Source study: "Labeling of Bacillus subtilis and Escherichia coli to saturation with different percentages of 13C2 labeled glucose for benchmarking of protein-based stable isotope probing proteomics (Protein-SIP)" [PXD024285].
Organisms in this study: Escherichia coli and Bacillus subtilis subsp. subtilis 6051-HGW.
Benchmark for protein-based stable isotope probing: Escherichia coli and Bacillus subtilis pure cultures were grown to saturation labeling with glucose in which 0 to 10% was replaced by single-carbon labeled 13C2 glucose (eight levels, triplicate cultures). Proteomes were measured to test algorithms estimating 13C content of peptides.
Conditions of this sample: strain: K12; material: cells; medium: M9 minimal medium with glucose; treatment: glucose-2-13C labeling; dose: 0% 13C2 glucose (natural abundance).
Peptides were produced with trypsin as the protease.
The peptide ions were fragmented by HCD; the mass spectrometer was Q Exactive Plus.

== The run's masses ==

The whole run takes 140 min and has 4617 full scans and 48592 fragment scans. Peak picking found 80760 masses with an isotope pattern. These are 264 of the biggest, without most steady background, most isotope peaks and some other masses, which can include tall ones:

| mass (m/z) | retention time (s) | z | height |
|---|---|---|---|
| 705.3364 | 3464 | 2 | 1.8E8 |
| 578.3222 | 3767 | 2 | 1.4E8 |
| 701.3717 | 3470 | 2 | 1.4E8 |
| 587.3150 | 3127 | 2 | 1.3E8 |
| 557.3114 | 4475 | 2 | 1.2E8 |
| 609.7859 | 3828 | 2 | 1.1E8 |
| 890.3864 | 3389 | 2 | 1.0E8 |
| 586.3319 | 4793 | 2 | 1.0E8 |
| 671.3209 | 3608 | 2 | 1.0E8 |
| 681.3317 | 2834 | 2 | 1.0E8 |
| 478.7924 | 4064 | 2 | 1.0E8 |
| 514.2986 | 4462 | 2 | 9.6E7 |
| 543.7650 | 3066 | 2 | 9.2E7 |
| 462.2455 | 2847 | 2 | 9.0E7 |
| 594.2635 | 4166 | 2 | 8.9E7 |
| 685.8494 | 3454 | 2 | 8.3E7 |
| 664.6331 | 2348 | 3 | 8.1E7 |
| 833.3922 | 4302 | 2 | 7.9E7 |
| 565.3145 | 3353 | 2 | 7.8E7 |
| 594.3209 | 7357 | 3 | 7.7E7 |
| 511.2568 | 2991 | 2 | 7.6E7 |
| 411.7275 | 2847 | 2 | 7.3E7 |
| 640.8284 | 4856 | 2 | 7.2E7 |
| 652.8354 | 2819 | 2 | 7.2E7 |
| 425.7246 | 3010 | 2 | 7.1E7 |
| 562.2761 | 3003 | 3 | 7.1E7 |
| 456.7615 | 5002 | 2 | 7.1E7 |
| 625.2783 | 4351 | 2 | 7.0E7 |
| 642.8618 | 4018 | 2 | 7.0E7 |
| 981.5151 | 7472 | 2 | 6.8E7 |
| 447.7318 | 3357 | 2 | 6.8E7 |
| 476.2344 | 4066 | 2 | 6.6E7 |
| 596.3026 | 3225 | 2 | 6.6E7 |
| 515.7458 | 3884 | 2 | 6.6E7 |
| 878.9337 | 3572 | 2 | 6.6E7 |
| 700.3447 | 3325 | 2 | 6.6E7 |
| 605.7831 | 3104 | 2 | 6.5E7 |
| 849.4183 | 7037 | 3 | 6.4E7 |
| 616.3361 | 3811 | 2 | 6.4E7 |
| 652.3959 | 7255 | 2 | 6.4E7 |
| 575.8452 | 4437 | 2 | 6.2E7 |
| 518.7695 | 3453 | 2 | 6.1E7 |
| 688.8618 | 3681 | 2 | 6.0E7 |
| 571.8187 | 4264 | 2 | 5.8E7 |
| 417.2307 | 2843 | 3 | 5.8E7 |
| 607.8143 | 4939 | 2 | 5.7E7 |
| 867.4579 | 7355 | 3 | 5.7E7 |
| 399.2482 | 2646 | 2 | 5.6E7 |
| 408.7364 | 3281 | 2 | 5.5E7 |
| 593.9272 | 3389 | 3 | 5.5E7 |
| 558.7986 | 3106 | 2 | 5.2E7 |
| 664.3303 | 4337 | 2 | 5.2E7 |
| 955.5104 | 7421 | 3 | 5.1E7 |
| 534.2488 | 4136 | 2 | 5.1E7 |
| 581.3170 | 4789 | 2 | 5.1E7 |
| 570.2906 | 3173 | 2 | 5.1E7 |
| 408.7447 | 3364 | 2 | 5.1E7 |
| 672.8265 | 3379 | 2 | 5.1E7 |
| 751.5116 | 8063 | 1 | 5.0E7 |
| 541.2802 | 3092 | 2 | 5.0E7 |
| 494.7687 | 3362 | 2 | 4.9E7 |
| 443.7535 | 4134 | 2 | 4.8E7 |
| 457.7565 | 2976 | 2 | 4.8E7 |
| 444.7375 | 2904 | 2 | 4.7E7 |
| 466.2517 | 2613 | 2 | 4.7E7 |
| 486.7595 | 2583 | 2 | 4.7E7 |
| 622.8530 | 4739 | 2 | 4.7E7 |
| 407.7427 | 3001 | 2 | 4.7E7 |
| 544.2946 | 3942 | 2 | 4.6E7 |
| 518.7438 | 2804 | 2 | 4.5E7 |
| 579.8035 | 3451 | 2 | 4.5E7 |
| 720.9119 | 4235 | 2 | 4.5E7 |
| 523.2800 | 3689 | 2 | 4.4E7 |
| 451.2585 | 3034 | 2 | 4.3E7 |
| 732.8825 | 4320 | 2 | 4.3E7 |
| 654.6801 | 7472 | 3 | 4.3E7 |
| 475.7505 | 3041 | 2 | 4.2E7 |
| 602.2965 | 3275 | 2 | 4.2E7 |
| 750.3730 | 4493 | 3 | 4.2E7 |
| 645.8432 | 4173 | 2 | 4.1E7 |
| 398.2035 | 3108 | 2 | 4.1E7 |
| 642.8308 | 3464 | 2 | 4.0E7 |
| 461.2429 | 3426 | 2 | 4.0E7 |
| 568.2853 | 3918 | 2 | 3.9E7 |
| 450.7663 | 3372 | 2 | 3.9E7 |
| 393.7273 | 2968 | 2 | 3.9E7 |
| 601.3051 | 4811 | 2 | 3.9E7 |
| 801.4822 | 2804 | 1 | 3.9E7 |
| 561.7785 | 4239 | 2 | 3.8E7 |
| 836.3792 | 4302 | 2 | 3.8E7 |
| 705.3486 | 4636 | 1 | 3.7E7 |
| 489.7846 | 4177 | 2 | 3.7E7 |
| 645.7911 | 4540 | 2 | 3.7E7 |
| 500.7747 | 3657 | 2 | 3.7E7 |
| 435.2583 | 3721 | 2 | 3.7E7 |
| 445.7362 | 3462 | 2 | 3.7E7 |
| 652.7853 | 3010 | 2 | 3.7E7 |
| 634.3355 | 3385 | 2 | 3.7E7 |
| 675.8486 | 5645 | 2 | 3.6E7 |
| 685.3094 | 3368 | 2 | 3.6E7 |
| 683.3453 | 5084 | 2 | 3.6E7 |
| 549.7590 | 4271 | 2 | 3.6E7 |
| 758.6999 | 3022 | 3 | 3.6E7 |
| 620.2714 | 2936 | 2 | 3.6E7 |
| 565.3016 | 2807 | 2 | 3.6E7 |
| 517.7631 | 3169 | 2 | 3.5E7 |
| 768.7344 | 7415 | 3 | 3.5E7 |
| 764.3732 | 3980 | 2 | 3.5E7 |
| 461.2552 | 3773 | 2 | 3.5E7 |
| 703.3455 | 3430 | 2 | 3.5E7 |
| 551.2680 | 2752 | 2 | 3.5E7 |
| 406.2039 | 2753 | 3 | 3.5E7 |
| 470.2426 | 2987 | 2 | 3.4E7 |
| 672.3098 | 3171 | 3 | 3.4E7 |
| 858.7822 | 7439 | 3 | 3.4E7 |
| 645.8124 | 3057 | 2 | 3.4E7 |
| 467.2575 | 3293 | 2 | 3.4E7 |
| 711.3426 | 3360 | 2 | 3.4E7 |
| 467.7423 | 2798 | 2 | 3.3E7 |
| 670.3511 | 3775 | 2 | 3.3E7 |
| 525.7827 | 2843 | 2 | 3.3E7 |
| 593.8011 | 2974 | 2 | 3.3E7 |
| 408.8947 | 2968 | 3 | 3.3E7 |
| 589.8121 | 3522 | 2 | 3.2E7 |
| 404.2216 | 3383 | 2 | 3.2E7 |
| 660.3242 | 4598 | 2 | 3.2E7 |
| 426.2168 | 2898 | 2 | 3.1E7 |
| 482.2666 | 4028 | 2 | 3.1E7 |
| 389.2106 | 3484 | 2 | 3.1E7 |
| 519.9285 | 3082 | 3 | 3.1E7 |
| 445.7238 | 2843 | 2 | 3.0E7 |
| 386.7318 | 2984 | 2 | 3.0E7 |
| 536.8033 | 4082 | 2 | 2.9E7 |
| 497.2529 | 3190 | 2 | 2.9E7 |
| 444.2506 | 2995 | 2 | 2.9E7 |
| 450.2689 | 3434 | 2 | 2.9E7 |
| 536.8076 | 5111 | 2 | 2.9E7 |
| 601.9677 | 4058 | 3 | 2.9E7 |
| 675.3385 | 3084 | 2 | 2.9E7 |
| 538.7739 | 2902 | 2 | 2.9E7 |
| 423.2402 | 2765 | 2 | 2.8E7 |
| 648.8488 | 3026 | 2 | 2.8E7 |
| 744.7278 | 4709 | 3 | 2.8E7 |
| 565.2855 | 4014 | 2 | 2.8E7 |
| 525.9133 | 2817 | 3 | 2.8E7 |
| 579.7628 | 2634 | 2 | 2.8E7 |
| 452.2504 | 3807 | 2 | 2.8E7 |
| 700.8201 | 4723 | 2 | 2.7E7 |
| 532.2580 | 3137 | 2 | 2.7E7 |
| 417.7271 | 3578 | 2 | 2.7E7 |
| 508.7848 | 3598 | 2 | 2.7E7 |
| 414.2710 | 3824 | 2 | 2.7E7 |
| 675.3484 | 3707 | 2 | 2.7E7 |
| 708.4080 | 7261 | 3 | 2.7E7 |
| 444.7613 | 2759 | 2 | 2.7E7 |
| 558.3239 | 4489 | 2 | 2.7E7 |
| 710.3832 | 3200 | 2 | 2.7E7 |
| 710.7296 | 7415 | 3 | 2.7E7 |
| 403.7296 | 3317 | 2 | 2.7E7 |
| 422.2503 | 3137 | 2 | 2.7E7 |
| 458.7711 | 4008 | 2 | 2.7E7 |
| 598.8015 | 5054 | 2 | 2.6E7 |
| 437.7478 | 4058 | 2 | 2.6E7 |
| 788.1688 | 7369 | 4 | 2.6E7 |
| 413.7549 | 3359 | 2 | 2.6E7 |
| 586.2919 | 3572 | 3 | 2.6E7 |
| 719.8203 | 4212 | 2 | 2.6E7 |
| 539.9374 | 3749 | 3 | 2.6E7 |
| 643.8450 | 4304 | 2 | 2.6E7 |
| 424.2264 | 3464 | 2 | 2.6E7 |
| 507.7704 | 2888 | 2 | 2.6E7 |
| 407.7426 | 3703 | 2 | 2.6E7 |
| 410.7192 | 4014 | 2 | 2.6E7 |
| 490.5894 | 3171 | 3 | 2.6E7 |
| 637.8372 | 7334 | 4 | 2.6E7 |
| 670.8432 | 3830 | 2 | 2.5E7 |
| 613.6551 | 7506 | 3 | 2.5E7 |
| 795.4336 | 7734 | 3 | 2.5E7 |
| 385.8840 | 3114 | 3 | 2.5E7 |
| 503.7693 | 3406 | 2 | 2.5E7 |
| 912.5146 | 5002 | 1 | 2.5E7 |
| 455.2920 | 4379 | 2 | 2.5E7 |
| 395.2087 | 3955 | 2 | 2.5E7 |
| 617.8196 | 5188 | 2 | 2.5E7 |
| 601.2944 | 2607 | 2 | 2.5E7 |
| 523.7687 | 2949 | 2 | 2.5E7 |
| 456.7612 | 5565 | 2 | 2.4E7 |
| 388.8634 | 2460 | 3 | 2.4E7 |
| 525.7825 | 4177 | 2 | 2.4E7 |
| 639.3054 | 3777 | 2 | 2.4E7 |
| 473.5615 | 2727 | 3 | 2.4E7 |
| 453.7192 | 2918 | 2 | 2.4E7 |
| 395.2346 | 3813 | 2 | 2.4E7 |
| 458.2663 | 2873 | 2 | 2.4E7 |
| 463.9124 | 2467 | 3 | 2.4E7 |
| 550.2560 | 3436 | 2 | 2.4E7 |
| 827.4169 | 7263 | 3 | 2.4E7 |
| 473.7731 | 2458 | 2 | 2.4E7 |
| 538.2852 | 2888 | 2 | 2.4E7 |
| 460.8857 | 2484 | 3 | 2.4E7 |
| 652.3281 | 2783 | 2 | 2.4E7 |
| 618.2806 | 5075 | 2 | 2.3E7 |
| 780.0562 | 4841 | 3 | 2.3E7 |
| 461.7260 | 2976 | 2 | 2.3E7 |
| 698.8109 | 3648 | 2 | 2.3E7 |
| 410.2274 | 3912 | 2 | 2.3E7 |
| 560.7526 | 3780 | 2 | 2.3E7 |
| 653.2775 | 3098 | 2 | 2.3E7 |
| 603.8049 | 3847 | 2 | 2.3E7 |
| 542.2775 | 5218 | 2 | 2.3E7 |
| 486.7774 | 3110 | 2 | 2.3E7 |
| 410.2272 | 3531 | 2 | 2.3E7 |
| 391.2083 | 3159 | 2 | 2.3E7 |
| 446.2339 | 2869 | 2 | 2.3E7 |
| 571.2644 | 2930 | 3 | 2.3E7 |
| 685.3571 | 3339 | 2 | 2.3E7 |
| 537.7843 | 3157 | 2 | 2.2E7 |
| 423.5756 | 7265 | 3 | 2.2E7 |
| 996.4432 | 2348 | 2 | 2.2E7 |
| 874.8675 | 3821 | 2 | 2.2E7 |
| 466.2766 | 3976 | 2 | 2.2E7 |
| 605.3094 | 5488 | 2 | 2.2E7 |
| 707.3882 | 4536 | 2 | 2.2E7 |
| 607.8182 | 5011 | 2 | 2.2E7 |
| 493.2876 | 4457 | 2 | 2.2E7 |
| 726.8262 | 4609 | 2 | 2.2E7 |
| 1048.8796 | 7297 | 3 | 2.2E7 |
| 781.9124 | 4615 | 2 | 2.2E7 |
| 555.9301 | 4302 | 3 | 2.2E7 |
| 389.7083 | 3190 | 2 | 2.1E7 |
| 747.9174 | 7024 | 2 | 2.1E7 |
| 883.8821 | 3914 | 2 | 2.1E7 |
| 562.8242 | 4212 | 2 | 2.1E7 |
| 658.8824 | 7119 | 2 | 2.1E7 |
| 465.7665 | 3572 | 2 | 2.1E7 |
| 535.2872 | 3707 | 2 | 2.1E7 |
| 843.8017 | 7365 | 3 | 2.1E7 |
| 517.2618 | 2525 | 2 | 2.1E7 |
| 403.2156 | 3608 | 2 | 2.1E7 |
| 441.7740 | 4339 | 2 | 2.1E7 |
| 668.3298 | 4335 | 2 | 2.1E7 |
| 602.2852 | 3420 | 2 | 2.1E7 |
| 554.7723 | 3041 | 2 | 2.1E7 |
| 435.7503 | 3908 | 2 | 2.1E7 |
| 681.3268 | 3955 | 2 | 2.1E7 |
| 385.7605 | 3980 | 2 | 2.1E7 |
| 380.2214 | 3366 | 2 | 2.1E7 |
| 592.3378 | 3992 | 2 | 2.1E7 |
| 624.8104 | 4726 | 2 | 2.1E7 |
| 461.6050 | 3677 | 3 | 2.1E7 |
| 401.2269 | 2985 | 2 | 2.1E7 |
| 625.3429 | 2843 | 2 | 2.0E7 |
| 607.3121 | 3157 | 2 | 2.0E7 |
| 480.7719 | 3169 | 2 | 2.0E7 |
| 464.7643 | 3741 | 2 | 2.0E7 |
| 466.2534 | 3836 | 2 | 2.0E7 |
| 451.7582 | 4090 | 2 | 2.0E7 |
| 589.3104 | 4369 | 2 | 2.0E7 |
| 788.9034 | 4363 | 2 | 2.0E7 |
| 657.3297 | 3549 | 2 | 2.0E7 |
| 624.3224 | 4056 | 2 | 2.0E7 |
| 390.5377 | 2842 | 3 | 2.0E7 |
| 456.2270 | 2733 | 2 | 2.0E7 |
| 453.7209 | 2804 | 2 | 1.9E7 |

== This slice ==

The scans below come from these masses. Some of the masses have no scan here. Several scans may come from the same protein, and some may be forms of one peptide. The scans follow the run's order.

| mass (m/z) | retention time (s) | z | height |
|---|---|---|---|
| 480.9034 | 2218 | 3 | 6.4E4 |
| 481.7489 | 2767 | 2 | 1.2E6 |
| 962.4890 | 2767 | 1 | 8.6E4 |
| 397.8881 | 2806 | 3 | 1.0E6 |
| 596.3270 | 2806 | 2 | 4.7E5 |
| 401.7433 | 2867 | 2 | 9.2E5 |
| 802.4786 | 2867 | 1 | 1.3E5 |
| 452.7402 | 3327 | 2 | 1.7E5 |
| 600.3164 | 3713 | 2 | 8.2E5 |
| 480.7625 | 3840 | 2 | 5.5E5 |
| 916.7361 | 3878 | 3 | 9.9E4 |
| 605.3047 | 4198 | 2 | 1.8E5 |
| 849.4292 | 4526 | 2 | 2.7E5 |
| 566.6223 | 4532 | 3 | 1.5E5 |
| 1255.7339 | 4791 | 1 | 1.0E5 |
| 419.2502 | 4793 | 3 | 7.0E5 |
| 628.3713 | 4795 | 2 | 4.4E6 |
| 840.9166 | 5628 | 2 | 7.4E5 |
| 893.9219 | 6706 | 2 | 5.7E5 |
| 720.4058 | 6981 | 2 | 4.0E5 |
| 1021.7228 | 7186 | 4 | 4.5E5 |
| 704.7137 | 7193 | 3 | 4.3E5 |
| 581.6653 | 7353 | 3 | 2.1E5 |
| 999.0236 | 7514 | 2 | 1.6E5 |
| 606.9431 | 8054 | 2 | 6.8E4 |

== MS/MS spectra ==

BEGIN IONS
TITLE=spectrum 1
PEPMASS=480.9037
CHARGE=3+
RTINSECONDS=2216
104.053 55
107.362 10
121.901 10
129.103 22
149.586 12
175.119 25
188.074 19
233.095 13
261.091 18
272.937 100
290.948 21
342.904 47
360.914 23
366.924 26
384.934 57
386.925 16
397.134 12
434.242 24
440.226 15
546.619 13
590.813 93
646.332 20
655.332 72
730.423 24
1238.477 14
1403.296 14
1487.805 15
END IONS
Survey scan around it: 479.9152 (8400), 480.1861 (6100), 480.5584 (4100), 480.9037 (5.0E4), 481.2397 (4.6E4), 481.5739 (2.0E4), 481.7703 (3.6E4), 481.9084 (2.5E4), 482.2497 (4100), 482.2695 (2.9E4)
Proposed peptide: MEGQQHGEQLKR
Reliability: fairly confident
Alternatives: -
Fragment annotation:
- 175.119: y1+
- 730.423: y6+
- 434.242: y7++
- 590.813: y10++
- 655.332: y11++
- 261.091: b2+
- 646.332: y11-H2O++
- 233.095: a2+
- 104.053: immonium M

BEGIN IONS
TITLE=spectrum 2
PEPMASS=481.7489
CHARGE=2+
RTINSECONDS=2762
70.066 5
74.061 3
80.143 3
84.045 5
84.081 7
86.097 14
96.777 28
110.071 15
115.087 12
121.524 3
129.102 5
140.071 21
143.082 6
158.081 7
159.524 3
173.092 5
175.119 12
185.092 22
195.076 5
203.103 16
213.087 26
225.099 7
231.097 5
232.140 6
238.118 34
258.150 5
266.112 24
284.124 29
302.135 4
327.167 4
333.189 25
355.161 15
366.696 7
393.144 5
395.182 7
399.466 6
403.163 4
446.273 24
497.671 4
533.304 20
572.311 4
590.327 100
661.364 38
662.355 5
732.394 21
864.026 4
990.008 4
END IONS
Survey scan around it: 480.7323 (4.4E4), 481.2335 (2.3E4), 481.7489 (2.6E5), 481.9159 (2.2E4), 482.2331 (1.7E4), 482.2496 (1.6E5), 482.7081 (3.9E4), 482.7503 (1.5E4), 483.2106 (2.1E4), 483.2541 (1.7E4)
Proposed peptide: ETAAGSLTGR
Reliability: confident
Alternatives: -
Fragment annotation:
- 175.119: y1+
- 232.140: y2+
- 333.189: y3+
- 446.273: y4+
- 533.304: y5+
- 590.327: y6+
- 661.364: y7+
- 732.394: y8+
- 231.097: b2+
- 302.135: b3+
- 258.150: y5-H2O++
- 572.311: y6-H2O+
- 213.087: b2-H2O+
- 284.124: b3-H2O+
- 355.161: b4-H2O+
- 203.103: a2+
- 115.087: internal-AA-CO
- 143.082: internal-AA
- 173.092: internal-TA
- 74.061: immonium T
- 84.045: immonium E-H2O
- 86.097: immonium L/I

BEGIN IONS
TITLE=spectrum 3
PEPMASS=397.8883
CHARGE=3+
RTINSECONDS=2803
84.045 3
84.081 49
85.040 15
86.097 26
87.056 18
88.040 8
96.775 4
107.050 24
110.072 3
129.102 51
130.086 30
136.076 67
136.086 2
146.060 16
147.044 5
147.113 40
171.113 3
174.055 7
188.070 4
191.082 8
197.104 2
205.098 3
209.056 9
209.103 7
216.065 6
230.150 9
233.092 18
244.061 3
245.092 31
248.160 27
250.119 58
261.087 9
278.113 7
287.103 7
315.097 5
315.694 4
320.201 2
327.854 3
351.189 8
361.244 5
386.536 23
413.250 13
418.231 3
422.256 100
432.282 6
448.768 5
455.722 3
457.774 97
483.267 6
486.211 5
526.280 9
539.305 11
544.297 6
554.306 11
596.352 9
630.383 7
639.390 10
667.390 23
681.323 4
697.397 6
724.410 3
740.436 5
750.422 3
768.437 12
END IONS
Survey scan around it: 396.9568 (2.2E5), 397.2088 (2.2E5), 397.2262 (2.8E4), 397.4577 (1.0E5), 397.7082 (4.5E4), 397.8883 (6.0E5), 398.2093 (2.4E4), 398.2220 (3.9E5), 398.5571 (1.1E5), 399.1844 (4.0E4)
Proposed peptide: NYAGRPTALTK
Reliability: confident
Alternatives: -
Fragment annotation:
- 147.113: y1+
- 248.160: y2+
- 361.244: y3+
- 432.282: y4+
- 630.383: y6+
- 315.694: y6++
- 422.256: y8++
- 457.774: y9++
- 539.305: y10++
- 278.113: b2+
- 129.102: y1-H2O+
- 130.086: y1-NH3+
- 230.150: y2-H2O+
- 413.250: y8-H2O++
- 448.768: y9-H2O++
- 261.087: b2-NH3+
- 87.056: a1+
- 250.119: a2+
- 84.081: immonium K-NH3
- 86.097: immonium L/I
- 136.076: immonium Y

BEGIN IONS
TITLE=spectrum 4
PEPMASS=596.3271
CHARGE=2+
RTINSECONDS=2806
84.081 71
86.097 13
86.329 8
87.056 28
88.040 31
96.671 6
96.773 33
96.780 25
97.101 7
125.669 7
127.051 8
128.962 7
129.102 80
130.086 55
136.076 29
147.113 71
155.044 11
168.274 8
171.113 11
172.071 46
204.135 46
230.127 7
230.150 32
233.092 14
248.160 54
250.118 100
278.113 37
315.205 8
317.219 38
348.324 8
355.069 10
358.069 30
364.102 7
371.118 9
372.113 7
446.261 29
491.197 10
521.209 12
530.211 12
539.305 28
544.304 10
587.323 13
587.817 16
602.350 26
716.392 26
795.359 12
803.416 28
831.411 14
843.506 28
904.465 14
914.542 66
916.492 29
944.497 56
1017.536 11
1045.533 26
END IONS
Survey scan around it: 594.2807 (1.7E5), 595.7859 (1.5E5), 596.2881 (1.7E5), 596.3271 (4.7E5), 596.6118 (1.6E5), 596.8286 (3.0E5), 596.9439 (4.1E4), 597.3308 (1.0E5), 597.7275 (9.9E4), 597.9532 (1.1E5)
The same neutral mass as scan 3, at another charge and at about the same time. Shared peaks include scan 3's b2+, y1+, y2+ and y10++.
Proposed peptide: NYAGRPTALTK
Reliability: confident
Alternatives: -
Fragment annotation:
- 147.113: y1+
- 248.160: y2+
- 843.506: y8+
- 914.542: y9+
- 539.305: y10++
- 278.113: b2+
- 831.411: b8+
- 944.497: b9+
- 1045.533: b10+
- 129.102: y1-H2O+
- 130.086: y1-NH3+
- 230.150: y2-H2O+
- 87.056: a1+
- 250.118: a2+
- 803.416: a8+
- 587.323: precursor-H2O++
- 587.817: precursor-NH3++
- 84.081: immonium K-NH3
- 86.097: immonium L/I
- 136.076: immonium Y
Probable co-eluting peptide: NGDTSNGVELGK (2+, m/z 595.79): b2+ 172.071, y2+ 204.135, y3+ 317.219, y4+ 446.261, y6+ 602.350, y7+ 716.392

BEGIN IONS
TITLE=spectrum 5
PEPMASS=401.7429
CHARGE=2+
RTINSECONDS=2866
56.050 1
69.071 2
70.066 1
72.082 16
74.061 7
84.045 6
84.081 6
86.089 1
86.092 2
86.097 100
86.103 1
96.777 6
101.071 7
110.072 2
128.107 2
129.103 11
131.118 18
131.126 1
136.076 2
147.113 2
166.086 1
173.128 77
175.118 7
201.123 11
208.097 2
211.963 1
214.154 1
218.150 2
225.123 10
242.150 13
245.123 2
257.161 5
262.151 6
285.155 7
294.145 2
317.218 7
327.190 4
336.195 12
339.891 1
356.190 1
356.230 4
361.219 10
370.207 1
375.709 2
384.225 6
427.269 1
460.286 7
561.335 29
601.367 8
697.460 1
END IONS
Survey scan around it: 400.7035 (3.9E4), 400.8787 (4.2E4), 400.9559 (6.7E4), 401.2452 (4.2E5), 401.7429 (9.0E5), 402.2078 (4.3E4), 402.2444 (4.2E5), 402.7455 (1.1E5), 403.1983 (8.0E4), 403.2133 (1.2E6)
Proposed peptide: IQTVVSR
Reliability: confident
Alternatives: -
Fragment annotation:
- 175.118: y1+
- 262.151: y2+
- 361.219: y3+
- 460.286: y4+
- 561.335: y5+
- 242.150: b2+
- 245.123: y2-NH3+
- 336.195: y6-H2O++
- 225.123: b2-NH3+
- 214.154: a2+
- 173.128: internal-TV-CO
- 201.123: internal-TV
- 72.082: immonium V
- 74.061: immonium T
- 84.045: immonium Q-NH3
- 86.097: immonium L/I
- 101.071: immonium Q

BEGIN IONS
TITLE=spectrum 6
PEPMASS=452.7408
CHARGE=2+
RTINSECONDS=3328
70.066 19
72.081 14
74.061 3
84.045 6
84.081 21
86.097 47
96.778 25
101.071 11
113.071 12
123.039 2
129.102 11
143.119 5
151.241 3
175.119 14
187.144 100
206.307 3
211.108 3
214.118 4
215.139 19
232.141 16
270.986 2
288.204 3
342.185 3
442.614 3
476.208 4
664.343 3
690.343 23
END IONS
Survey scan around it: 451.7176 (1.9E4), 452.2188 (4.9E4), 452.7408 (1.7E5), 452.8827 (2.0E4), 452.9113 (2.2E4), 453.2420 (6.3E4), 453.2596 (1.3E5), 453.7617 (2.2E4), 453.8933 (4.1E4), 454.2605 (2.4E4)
Proposed peptide: TITLEDGR
Reliability: confident
Alternatives: -
Fragment annotation:
- 175.119: y1+
- 232.141: y2+
- 476.208: y4+
- 690.343: y6+
- 215.139: b2+
- 74.061: a1+
- 187.144: a2+
- 84.045: immonium E-H2O
- 86.097: immonium L/I

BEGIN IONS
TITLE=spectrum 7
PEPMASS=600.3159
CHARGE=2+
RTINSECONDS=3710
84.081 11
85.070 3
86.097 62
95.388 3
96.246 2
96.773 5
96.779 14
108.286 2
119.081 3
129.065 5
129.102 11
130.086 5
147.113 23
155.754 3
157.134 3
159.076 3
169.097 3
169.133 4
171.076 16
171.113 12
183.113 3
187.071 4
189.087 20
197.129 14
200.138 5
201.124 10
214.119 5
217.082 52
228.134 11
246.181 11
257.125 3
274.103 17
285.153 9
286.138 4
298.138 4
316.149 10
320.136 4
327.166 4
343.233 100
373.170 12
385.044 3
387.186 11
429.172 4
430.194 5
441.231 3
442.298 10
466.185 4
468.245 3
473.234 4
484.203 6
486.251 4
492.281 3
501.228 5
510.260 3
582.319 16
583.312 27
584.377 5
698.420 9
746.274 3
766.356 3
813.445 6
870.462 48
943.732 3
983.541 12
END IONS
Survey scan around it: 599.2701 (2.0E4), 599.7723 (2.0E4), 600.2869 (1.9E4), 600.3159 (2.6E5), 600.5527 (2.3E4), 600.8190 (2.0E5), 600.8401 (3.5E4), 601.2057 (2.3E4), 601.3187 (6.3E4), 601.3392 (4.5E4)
Proposed peptide: TDLGDNAAVPVK
Reliability: confident
Alternatives: -
Fragment annotation:
- 147.113: y1+
- 246.181: y2+
- 343.233: y3+
- 442.298: y4+
- 584.377: y6+
- 698.420: y7+
- 813.445: y8+
- 870.462: y9+
- 983.541: y10+
- 492.281: y10++
- 217.082: b2+
- 387.186: b4+
- 129.102: y1-H2O+
- 130.086: y1-NH3+
- 484.203: b5-H2O+
- 189.087: a2+
- 169.133: internal-VP-CO
- 171.113: internal-LG
- 197.129: internal-VP
- 257.125: internal-NAA
- 286.138: internal-DLG
- 84.081: immonium K-NH3
- 86.097: immonium L/I

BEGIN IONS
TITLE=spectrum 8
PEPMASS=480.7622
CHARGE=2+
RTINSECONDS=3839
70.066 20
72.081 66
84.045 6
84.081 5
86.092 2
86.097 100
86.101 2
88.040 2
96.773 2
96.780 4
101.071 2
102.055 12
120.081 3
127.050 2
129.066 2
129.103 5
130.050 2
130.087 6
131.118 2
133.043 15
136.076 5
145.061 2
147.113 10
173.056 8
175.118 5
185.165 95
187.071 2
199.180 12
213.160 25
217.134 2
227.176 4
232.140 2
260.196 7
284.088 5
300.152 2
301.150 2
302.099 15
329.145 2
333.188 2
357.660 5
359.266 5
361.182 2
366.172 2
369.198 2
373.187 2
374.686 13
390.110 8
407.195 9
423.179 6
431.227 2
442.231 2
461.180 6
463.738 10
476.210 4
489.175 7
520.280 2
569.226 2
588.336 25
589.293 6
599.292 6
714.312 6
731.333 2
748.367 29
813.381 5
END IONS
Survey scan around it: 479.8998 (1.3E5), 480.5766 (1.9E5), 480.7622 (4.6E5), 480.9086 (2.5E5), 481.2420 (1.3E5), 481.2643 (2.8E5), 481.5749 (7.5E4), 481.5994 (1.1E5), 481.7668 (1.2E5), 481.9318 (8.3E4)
Proposed peptide: VLC[Carbamidomethyl]GGDVLK
Reliability: confident
Alternatives: -
Fragment annotation:
- 147.113: y1+
- 260.196: y2+
- 359.266: y3+
- 588.336: y6+
- 748.367: y7+
- 374.686: y7++
- 431.227: y8++
- 213.160: b2+
- 373.187: b3+
- 129.103: y1-H2O+
- 130.087: y1-NH3+
- 731.333: y7-NH3+
- 366.172: y7-NH3++
- 185.165: a2+
- 145.061: internal-GD-CO
- 173.056: internal-GD
- 329.145: internal-GGDV
- 390.110: internal-C[Carbamidomethyl]GGD
- 72.081: immonium V
- 84.081: immonium K-NH3
- 86.097: immonium L/I
- 88.040: immonium D
- 133.043: immonium C(cam)

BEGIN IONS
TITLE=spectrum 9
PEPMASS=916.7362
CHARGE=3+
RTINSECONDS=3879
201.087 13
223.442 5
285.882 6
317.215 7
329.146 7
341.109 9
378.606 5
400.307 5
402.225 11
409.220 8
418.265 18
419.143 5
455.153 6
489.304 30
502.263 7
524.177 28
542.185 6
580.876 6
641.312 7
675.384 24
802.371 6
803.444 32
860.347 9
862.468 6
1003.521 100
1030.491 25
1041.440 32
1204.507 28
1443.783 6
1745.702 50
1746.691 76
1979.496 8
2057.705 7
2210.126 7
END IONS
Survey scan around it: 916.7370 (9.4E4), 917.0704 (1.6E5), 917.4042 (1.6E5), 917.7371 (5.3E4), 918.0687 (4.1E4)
Proposed peptide: none found

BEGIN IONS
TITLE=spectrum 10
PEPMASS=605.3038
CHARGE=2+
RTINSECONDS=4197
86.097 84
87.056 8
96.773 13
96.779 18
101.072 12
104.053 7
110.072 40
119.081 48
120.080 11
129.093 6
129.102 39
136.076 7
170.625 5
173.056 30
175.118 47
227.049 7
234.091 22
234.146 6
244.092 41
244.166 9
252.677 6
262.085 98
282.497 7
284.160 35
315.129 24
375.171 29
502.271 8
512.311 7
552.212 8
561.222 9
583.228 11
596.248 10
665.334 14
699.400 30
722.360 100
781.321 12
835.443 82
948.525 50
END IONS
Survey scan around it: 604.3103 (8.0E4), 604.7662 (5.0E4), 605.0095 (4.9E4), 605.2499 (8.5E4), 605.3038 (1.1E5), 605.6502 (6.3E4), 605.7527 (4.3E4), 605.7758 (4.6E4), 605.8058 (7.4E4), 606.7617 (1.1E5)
Proposed peptide: TC[Carbamidomethyl]ILGYNNVR
Reliability: confident
Alternatives: -
Fragment annotation:
- 175.118: y1+
- 502.271: y4+
- 665.334: y5+
- 722.360: y6+
- 835.443: y7+
- 948.525: y8+
- 262.085: b2+
- 375.171: b3+
- 234.091: a2+
- 86.097: immonium L/I
- 87.056: immonium N
- 136.076: immonium Y

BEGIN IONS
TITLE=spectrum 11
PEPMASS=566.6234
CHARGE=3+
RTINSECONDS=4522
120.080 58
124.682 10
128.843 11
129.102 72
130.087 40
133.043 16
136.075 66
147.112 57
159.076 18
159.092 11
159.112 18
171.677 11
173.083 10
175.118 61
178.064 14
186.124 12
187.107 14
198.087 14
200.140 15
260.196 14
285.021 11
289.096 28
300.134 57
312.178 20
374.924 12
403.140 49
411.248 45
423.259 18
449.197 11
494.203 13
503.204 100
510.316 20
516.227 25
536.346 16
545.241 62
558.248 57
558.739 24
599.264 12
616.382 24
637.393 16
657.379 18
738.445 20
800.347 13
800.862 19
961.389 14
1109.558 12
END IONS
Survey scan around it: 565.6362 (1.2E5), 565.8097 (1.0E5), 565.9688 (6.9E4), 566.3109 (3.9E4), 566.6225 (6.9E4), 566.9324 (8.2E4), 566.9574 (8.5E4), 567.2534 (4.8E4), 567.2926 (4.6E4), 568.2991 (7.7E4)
Proposed peptide: C[Carbamidomethyl]QNITAGTNTTLYLK
Reliability: confident
Alternatives: -
Fragment annotation:
- 147.112: y1+
- 260.196: y2+
- 423.259: y3+
- 536.346: y4+
- 637.393: y5+
- 738.445: y6+
- 289.096: b2+
- 403.140: b3+
- 516.227: b4+
- 129.102: y1-H2O+
- 130.087: y1-NH3+
- 599.264: b5-H2O+
- 133.043: a1+
- 136.075: immonium Y

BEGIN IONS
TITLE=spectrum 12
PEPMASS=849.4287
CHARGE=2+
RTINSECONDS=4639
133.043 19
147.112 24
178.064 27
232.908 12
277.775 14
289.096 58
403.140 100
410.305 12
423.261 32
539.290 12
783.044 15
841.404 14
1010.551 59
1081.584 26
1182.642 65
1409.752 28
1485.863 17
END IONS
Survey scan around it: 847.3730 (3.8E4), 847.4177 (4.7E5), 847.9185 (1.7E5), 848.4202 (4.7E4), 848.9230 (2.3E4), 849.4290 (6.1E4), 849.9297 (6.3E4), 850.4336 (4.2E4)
Same neutral mass as scan 11, at another charge, but 2 min later. Recurring here: that scan's b2+, b3+, y1+ and y3+.
Proposed peptide: C[Carbamidomethyl]QNITAGTNTTLYLK
Reliability: confident
Alternatives: -
Fragment annotation:
- 147.112: y1+
- 423.261: y3+
- 1010.551: y9+
- 1081.584: y10+
- 1182.642: y11+
- 1409.752: y13+
- 289.096: b2+
- 403.140: b3+
- 133.043: a1+

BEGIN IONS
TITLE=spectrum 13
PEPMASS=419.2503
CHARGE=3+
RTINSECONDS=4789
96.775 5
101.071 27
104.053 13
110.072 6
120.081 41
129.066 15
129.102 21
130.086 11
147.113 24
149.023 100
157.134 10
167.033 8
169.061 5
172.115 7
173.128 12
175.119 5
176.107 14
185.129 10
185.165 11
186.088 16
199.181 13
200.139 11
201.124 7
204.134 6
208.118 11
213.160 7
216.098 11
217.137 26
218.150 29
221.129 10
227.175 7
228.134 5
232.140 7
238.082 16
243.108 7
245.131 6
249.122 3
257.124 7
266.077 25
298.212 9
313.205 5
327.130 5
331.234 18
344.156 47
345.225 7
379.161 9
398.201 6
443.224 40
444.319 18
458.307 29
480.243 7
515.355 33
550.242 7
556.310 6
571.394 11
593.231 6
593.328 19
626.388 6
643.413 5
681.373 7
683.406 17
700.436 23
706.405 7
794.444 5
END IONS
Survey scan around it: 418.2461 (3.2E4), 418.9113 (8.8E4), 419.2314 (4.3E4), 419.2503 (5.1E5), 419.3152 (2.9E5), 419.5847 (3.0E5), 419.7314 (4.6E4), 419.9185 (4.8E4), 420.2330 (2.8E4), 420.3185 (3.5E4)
Proposed peptide: TNQVLGQALLAK
Reliability: confident
Alternatives: -
Fragment annotation:
- 147.113: y1+
- 218.150: y2+
- 331.234: y3+
- 444.319: y4+
- 515.355: y5+
- 643.413: y6+
- 700.436: y7+
- 216.098: b2+
- 344.156: b3+
- 443.224: b4+
- 556.310: b5+
- 129.102: y1-H2O+
- 130.086: y1-NH3+
- 200.139: y2-H2O+
- 201.124: y2-NH3+
- 626.388: y6-NH3+
- 683.406: y7-NH3+
- 327.130: b3-NH3+
- 257.124: internal-GQA
- 298.212: internal-ALL
- 101.071: immonium Q

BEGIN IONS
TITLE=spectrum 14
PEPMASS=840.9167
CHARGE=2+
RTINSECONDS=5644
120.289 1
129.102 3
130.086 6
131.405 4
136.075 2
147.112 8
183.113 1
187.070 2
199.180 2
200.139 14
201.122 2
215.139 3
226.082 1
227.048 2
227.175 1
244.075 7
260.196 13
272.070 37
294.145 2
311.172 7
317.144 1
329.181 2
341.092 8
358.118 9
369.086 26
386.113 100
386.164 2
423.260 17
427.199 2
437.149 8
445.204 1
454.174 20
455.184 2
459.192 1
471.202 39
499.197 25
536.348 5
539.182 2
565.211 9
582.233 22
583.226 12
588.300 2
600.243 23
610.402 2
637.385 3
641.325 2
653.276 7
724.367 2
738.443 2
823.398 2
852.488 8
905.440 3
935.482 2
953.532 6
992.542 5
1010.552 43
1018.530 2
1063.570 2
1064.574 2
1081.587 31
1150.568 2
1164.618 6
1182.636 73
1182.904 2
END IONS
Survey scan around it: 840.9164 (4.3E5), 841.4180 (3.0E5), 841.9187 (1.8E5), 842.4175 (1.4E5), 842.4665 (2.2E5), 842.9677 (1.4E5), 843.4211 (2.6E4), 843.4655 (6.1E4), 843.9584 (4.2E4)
Relative to scan 12, this peptide measures about 17.02 Da lighter. Recurring here: scan 12's y1+, y3+, y9+, y10+ and y11+. Moved by the same mass: that scan's b2+ to 272.070, b3+ to 386.113.
Proposed peptide: C[Carbamidomethyl]Q[Ammonia-loss]NITAGTNTTLYLK
Reliability: tentative
Alternatives: C[Carbamidomethyl]QN[Ammonia-loss]ITAGTNTTLYLK - doubtful
Positional isomers that this scan does not fully resolve.
Fragment annotation for the first candidate:
- 147.112: y1+
- 260.196: y2+
- 423.260: y3+
- 536.348: y4+
- 637.385: y5+
- 738.443: y6+
- 852.488: y7+
- 953.532: y8+
- 1010.552: y9+
- 1081.587: y10+
- 1182.636: y11+
- 272.070: b2+
- 386.113: b3+
- 499.197: b4+
- 600.243: b5+
- 129.102: y1-H2O+
- 130.086: y1-NH3+
- 992.542: y9-H2O+
- 1063.570: y10-H2O+
- 1064.574: y10-NH3+
- 1164.618: y11-H2O+
- 369.086: b3-NH3+
- 582.233: b5-H2O+
- 583.226: b5-NH3+
- 653.276: b6-H2O+
- 244.075: a2+
- 358.118: a3+
- 471.202: a4+
- 215.139: internal-IT
- 226.082: internal-Q[Ammonia-loss]N
- 311.172: internal-NIT-H2O
- 317.144: internal-TNT
- 329.181: internal-NIT
- 136.075: immonium Y

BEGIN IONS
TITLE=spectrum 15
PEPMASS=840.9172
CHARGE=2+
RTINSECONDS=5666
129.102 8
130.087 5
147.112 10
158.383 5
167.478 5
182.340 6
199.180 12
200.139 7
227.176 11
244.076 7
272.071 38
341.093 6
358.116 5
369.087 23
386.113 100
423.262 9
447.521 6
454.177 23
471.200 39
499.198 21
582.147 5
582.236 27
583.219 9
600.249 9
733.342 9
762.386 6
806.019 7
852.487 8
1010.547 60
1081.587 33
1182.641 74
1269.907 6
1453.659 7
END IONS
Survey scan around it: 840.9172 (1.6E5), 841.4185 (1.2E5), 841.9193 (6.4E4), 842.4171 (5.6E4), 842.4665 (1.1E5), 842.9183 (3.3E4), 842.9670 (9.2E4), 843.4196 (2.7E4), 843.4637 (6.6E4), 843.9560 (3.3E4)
Relative to scan 12, this peptide measures about 17.02 Da lighter. Shared peaks include that scan's y1+, y3+, y9+, y10+ and y11+. Moved by the same mass: that scan's b2+ to 272.071, b3+ to 386.113.
Proposed peptide: C[Carbamidomethyl]Q[Ammonia-loss]NITAGTNTTLYLK
Reliability: tentative
Alternatives: C[Carbamidomethyl]QN[Ammonia-loss]ITAGTNTTLYLK - doubtful
Positional isomers that this scan does not fully resolve.
Fragment annotation for the first candidate:
- 147.112: y1+
- 423.262: y3+
- 852.487: y7+
- 1010.547: y9+
- 1081.587: y10+
- 1182.641: y11+
- 272.071: b2+
- 386.113: b3+
- 499.198: b4+
- 600.249: b5+
- 129.102: y1-H2O+
- 130.087: y1-NH3+
- 369.087: b3-NH3+
- 582.236: b5-H2O+
- 583.219: b5-NH3+
- 244.076: a2+
- 358.116: a3+
- 471.200: a4+

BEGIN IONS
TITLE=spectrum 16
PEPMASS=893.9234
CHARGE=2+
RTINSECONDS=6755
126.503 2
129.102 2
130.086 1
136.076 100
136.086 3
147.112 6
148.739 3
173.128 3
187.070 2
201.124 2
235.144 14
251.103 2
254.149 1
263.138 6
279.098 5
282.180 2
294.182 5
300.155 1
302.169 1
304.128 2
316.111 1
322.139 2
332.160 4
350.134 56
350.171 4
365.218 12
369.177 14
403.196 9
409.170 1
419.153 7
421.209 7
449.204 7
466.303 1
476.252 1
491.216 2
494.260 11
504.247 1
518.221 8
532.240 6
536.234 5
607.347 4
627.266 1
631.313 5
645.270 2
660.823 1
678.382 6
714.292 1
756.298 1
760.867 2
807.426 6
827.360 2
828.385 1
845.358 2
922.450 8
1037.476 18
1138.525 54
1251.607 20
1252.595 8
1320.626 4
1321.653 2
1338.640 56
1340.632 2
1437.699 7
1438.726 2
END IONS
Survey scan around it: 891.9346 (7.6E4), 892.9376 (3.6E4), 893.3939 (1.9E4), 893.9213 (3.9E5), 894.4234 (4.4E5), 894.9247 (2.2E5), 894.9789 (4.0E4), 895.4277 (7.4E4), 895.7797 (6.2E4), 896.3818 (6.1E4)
Proposed peptide: ADYVSITDDEALEAFK
Reliability: confident
Alternatives: -
Fragment annotation:
- 147.112: y1+
- 294.182: y2+
- 365.218: y3+
- 494.260: y4+
- 607.347: y5+
- 678.382: y6+
- 807.426: y7+
- 922.450: y8+
- 1037.476: y9+
- 1138.525: y10+
- 1251.607: y11+
- 1338.640: y12+
- 1437.699: y13+
- 187.070: b2+
- 350.134: b3+
- 449.204: b4+
- 536.234: b5+
- 129.102: y1-H2O+
- 130.086: y1-NH3+
- 476.252: y4-H2O+
- 1320.626: y12-H2O+
- 660.823: y12-H2O++
- 518.221: b5-H2O+
- 631.313: b6-H2O+
- 322.139: a3+
- 421.209: a4+
- 173.128: internal-SI-CO
- 201.124: internal-SI
- 235.144: internal-YV-CO
- 251.103: internal-DY-CO
- 263.138: internal-YV
- 279.098: internal-DY
- 302.169: internal-SIT
- 316.111: internal-DEA
- 332.160: internal-YVS-H2O
- 350.171: internal-YVS
- 136.076: immonium Y

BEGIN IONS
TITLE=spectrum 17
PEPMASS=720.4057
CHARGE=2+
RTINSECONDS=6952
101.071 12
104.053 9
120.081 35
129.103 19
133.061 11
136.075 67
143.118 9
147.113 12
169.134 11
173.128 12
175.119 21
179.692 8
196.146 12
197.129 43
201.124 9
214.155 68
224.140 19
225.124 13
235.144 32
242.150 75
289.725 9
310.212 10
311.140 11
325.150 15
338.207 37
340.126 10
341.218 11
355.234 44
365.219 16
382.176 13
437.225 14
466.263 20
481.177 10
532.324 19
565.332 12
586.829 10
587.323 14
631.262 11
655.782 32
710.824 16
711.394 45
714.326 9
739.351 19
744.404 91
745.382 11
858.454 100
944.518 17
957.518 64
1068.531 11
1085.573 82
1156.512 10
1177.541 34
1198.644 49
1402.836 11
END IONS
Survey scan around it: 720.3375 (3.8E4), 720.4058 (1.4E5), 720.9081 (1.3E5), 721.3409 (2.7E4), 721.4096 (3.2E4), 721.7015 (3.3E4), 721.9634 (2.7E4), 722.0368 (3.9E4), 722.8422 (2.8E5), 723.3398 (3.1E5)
Proposed peptide: QLIQVNPDILMR
Reliability: confident
Alternatives: -
Fragment annotation:
- 175.119: y1+
- 532.324: y4+
- 744.404: y6+
- 858.454: y7+
- 957.518: y8+
- 1085.573: y9+
- 1198.644: y10+
- 242.150: b2+
- 355.234: b3+
- 1068.531: y9-NH3+
- 224.140: b2-H2O+
- 225.124: b2-NH3+
- 338.207: b3-NH3+
- 466.263: b4-NH3+
- 565.332: b5-NH3+
- 101.071: a1+
- 214.155: a2+
- 711.394: precursor-H2O++
- 341.218: internal-IQV
- 104.053: immonium M

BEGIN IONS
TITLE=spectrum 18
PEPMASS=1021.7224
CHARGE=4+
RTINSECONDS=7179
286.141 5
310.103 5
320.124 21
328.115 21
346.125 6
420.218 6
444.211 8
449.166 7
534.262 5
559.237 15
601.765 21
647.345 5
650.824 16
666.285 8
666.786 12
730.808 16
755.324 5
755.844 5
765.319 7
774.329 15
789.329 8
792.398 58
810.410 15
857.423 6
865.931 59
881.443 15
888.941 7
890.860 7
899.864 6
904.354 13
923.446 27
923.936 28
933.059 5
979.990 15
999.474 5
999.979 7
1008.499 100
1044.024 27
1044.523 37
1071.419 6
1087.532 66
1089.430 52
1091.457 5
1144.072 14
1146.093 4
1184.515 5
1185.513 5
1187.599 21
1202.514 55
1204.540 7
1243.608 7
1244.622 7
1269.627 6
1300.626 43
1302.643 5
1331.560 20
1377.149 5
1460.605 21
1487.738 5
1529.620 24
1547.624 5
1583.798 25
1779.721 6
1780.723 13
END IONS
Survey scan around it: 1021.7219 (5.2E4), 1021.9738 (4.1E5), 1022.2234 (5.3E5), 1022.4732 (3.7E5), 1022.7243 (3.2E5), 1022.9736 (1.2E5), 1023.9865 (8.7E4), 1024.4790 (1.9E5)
Proposed peptide: APMMQTEDGQIEESYSISAGLDFPSVGPQHAYLNSTGR
Reliability: leaning
Alternatives: PAMMQTEDGQIEESYSISAGLDFPSVGPQHAYLNSTGR - doubtful
The order of two neighbouring residues is in doubt.
Fragment annotation for the first candidate:
- 420.218: y4+
- 534.262: y5+
- 647.345: y6+
- 810.410: y7+
- 881.443: y8+
- 1243.608: y11+
- 1300.626: y12+
- 650.824: y12++
- 1583.798: y15+
- 792.398: y15++
- 865.931: y16++
- 923.446: y17++
- 979.990: y18++
- 1008.499: y19++
- 1044.024: y20++
- 1087.532: y21++
- 1144.072: y22++
- 1187.599: y23++
- 1377.149: y26++
- 559.237: b5+
- 789.329: b7+
- 904.354: b8+
- 1089.430: b10+
- 1202.514: b11+
- 1331.560: b12+
- 1460.605: b13+
- 1547.624: b14+
- 857.423: y16-NH3++
- 999.979: y19-NH3++
- 1071.419: b10-H2O+
- 1184.515: b11-H2O+
- 1529.620: b14-H2O+
- 1779.721: b16-H2O+
- 1780.723: b16-NH3+
- 286.141: internal-GLD
- 328.115: internal-TED-H2O
- 346.125: internal-TED
- 1044.523: y20++ M+1
- 1185.513: b11-H2O+ M+1
- 1244.622: y11+ M+1

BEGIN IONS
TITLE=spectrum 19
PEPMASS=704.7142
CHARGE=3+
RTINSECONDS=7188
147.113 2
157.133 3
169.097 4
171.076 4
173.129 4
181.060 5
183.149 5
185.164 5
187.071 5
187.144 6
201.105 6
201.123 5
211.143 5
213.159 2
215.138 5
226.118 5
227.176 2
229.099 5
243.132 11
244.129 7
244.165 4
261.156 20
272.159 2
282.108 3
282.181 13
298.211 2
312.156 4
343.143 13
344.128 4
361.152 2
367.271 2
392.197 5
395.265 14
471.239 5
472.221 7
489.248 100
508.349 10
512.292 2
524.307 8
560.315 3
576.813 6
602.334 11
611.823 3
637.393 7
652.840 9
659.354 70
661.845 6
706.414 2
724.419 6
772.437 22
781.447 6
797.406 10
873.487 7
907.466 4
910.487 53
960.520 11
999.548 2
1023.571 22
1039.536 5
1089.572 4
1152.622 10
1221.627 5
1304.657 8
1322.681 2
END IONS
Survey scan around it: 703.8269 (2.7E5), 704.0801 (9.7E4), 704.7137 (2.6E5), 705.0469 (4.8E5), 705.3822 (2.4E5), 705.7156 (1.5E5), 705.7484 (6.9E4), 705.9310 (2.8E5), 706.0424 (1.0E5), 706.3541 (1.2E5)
Proposed peptide: IPALIESGELESTIGLPMNK
Reliability: confident
Alternatives: -
Fragment annotation:
- 147.113: y1+
- 261.156: y2+
- 392.197: y3+
- 489.248: y4+
- 602.334: y5+
- 659.354: y6+
- 772.437: y7+
- 873.487: y8+
- 960.520: y9+
- 1089.572: y10+
- 211.143: b2+
- 282.181: b3+
- 395.265: b4+
- 508.349: b5+
- 637.393: b6+
- 724.419: b7+
- 781.447: b8+
- 910.487: b9+
- 1023.571: b10+
- 1152.622: b11+
- 244.129: y2-NH3+
- 471.239: y4-H2O+
- 472.221: y4-NH3+
- 907.466: y17-NH3++
- 706.414: b7-H2O+
- 1221.627: b12-H2O+
- 1322.681: b13-H2O+
- 183.149: a2+
- 367.271: a4+
- 169.097: internal-PA
- 187.071: internal-GE
- 187.144: internal-TI-CO
- 201.105: internal-PM-CO
- 215.138: internal-TI
- 227.176: internal-LI
- 229.099: internal-PM
- 243.132: internal-IE
- 272.159: internal-TIG
- 298.211: internal-ALI
- 343.143: internal-PMN
- 524.307: internal-PALIE

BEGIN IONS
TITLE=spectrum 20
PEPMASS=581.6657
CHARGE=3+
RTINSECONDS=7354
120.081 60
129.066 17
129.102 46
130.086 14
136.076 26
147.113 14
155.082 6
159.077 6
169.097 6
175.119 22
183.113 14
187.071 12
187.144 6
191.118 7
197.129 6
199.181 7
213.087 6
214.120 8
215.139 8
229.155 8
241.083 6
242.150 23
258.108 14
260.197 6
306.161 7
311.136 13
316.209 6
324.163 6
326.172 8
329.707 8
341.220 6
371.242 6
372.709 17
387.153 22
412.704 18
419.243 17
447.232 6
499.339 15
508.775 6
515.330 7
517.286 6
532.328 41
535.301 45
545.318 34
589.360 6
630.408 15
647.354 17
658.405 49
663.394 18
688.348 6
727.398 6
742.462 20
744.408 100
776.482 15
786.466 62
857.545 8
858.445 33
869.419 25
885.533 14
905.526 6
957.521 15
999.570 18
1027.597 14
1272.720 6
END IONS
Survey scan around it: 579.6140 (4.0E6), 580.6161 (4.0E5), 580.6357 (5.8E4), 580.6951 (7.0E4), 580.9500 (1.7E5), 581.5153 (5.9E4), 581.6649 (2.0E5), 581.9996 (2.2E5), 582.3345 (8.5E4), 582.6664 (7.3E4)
Compared with scan 17, the neutral mass is about 303.18 Da heavier. The peaks in common include that scan's y1+, y4+, y6+, y7+ and y8+. Moved by the same mass: that scan's b2+ to 545.318 (b4+ here), b3+ to 658.405 (b5+ here).
Proposed peptide: FRQLIQVNPDILMR
Reliability: fairly confident
Alternatives: -
Fragment annotation:
- 175.119: y1+
- 306.161: y2+
- 419.243: y3+
- 532.328: y4+
- 647.354: y5+
- 744.408: y6+
- 372.709: y6++
- 858.445: y7+
- 957.521: y8+
- 545.318: b4+
- 658.405: b5+
- 329.707: b5++
- 786.466: b6+
- 885.533: b7+
- 999.570: b8+
- 630.408: a5+
- 213.087: internal-PD
- 214.120: internal-VN
- 242.150: internal-QL
- 326.172: internal-PDI
- 341.220: internal-IQV
- 120.081: immonium F

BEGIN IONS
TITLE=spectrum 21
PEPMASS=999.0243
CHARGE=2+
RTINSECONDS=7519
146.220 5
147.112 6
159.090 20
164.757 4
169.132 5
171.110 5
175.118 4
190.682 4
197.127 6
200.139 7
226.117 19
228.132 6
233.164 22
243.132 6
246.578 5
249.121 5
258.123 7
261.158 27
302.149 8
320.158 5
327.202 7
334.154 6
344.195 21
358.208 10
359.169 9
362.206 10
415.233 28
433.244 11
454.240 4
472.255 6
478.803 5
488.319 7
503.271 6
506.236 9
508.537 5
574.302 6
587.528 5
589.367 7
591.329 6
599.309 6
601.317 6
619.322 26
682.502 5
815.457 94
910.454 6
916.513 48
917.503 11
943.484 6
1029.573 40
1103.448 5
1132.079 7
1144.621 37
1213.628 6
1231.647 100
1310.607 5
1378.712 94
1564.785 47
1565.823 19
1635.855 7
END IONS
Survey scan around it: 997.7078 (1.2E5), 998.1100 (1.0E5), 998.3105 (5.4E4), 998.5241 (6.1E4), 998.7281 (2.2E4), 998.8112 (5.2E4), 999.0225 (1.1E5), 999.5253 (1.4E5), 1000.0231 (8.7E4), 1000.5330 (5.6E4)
Proposed peptide: LFTAWFSDLTPETLVTR
Reliability: confident
Alternatives: -
Fragment annotation:
- 175.118: y1+
- 488.319: y4+
- 589.367: y5+
- 815.457: y7+
- 916.513: y8+
- 1029.573: y9+
- 1144.621: y10+
- 1231.647: y11+
- 1378.712: y12+
- 1564.785: y13+
- 1635.855: y14+
- 261.158: b2+
- 362.206: b3+
- 433.244: b4+
- 619.322: b5+
- 358.208: y3-NH3+
- 1213.628: y11-H2O+
- 344.195: b3-H2O+
- 415.233: b4-H2O+
- 601.317: b5-H2O+
- 233.164: a2+
- 591.329: a5+
- 249.121: internal-FT
- 258.123: internal-AW
- 302.149: internal-FTA-H2O
- 320.158: internal-FTA
- 334.154: internal-WF
- 359.169: internal-TAW
- 506.236: internal-FTAW
- 159.090: immonium W

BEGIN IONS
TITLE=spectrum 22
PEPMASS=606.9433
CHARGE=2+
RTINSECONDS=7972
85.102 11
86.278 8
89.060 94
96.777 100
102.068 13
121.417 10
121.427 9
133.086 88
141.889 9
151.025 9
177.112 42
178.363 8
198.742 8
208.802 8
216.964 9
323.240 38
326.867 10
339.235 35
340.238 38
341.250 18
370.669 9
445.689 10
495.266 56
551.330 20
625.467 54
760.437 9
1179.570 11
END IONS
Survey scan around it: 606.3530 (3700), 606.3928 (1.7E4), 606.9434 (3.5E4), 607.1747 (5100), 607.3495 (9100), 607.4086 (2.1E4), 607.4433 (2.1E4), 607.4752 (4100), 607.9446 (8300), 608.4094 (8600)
Proposed peptide: not identified

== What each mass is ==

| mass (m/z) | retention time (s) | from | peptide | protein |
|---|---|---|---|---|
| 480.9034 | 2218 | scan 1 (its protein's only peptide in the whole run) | MEGQQHGEQLKR | aroP (rests on one peptide) |
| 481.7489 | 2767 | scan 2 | ETAAGSLTGR | fpr |
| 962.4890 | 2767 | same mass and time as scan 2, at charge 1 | ETAAGSLTGR | fpr |
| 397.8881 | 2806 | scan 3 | NYAGRPTALTK | trpB |
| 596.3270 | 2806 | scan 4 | NYAGRPTALTK | trpB |
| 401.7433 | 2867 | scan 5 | IQTVVSR | fpr |
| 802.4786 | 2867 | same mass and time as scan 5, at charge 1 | IQTVVSR | fpr |
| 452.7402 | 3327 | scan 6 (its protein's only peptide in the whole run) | TITLEDGR | rbn (rests on one peptide) |
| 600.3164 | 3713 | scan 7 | TDLGDNAAVPVK | sbcB |
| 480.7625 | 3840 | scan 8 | VLC[Carbamidomethyl]GGDVLK | betB |
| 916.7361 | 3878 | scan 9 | unlabelled | - |
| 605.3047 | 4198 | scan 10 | TC[Carbamidomethyl]ILGYNNVR | sbcB |
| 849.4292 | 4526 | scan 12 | C[Carbamidomethyl]QNITAGTNTTLYLK | trpB |
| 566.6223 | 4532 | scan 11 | C[Carbamidomethyl]QNITAGTNTTLYLK | trpB |
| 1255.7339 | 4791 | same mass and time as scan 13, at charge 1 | TNQVLGQALLAK | trpB |
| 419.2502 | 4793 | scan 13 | TNQVLGQALLAK | trpB |
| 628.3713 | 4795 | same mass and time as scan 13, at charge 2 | TNQVLGQALLAK | trpB |
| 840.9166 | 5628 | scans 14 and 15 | C[Carbamidomethyl]Q[Ammonia-loss]NITAGTNTTLYLK (uncertain) | trpB, if the peptide is right |
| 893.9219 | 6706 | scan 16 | ADYVSITDDEALEAFK | trpB |
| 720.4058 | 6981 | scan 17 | QLIQVNPDILMR | crp |
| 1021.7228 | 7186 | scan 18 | APMMQTEDGQIEESYSISAGLDFPSVGPQHAYLNSTGR (uncertain) | trpB, if the peptide is right |
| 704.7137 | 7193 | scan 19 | IPALIESGELESTIGLPMNK | fpr |
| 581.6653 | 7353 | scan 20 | FRQLIQVNPDILMR | crp |
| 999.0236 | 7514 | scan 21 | LFTAWFSDLTPETLVTR | gshB |
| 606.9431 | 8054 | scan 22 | unlabelled | - |

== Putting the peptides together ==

- Scans 2, 5 and 19: 3 peptides of Flavodoxin/ferredoxin--NADP reductase (fpr, P28861). These scans cover residues 168-204 of its 248 residues.
- Scans 3, 4, 11, 12, 13 and 16: 4 peptides of Tryptophan synthase beta chain (trpB, Q8X7B6). These scans cover residues 51-76, 88-99 and 322-337 of its 397 residues. Scans 14, 15 and 18 may belong here too.
- Scans 7 and 10: 2 peptides of Exodeoxyribonuclease I (sbcB, P04995). These scans cover residues 97-106 and 288-299 of its 475 residues.
- Scans 17 and 20: 2 peptides of cAMP-activated global transcriptional regulator CRP (crp, P0ACK0). These scans cover residues 103-116 of its 210 residues.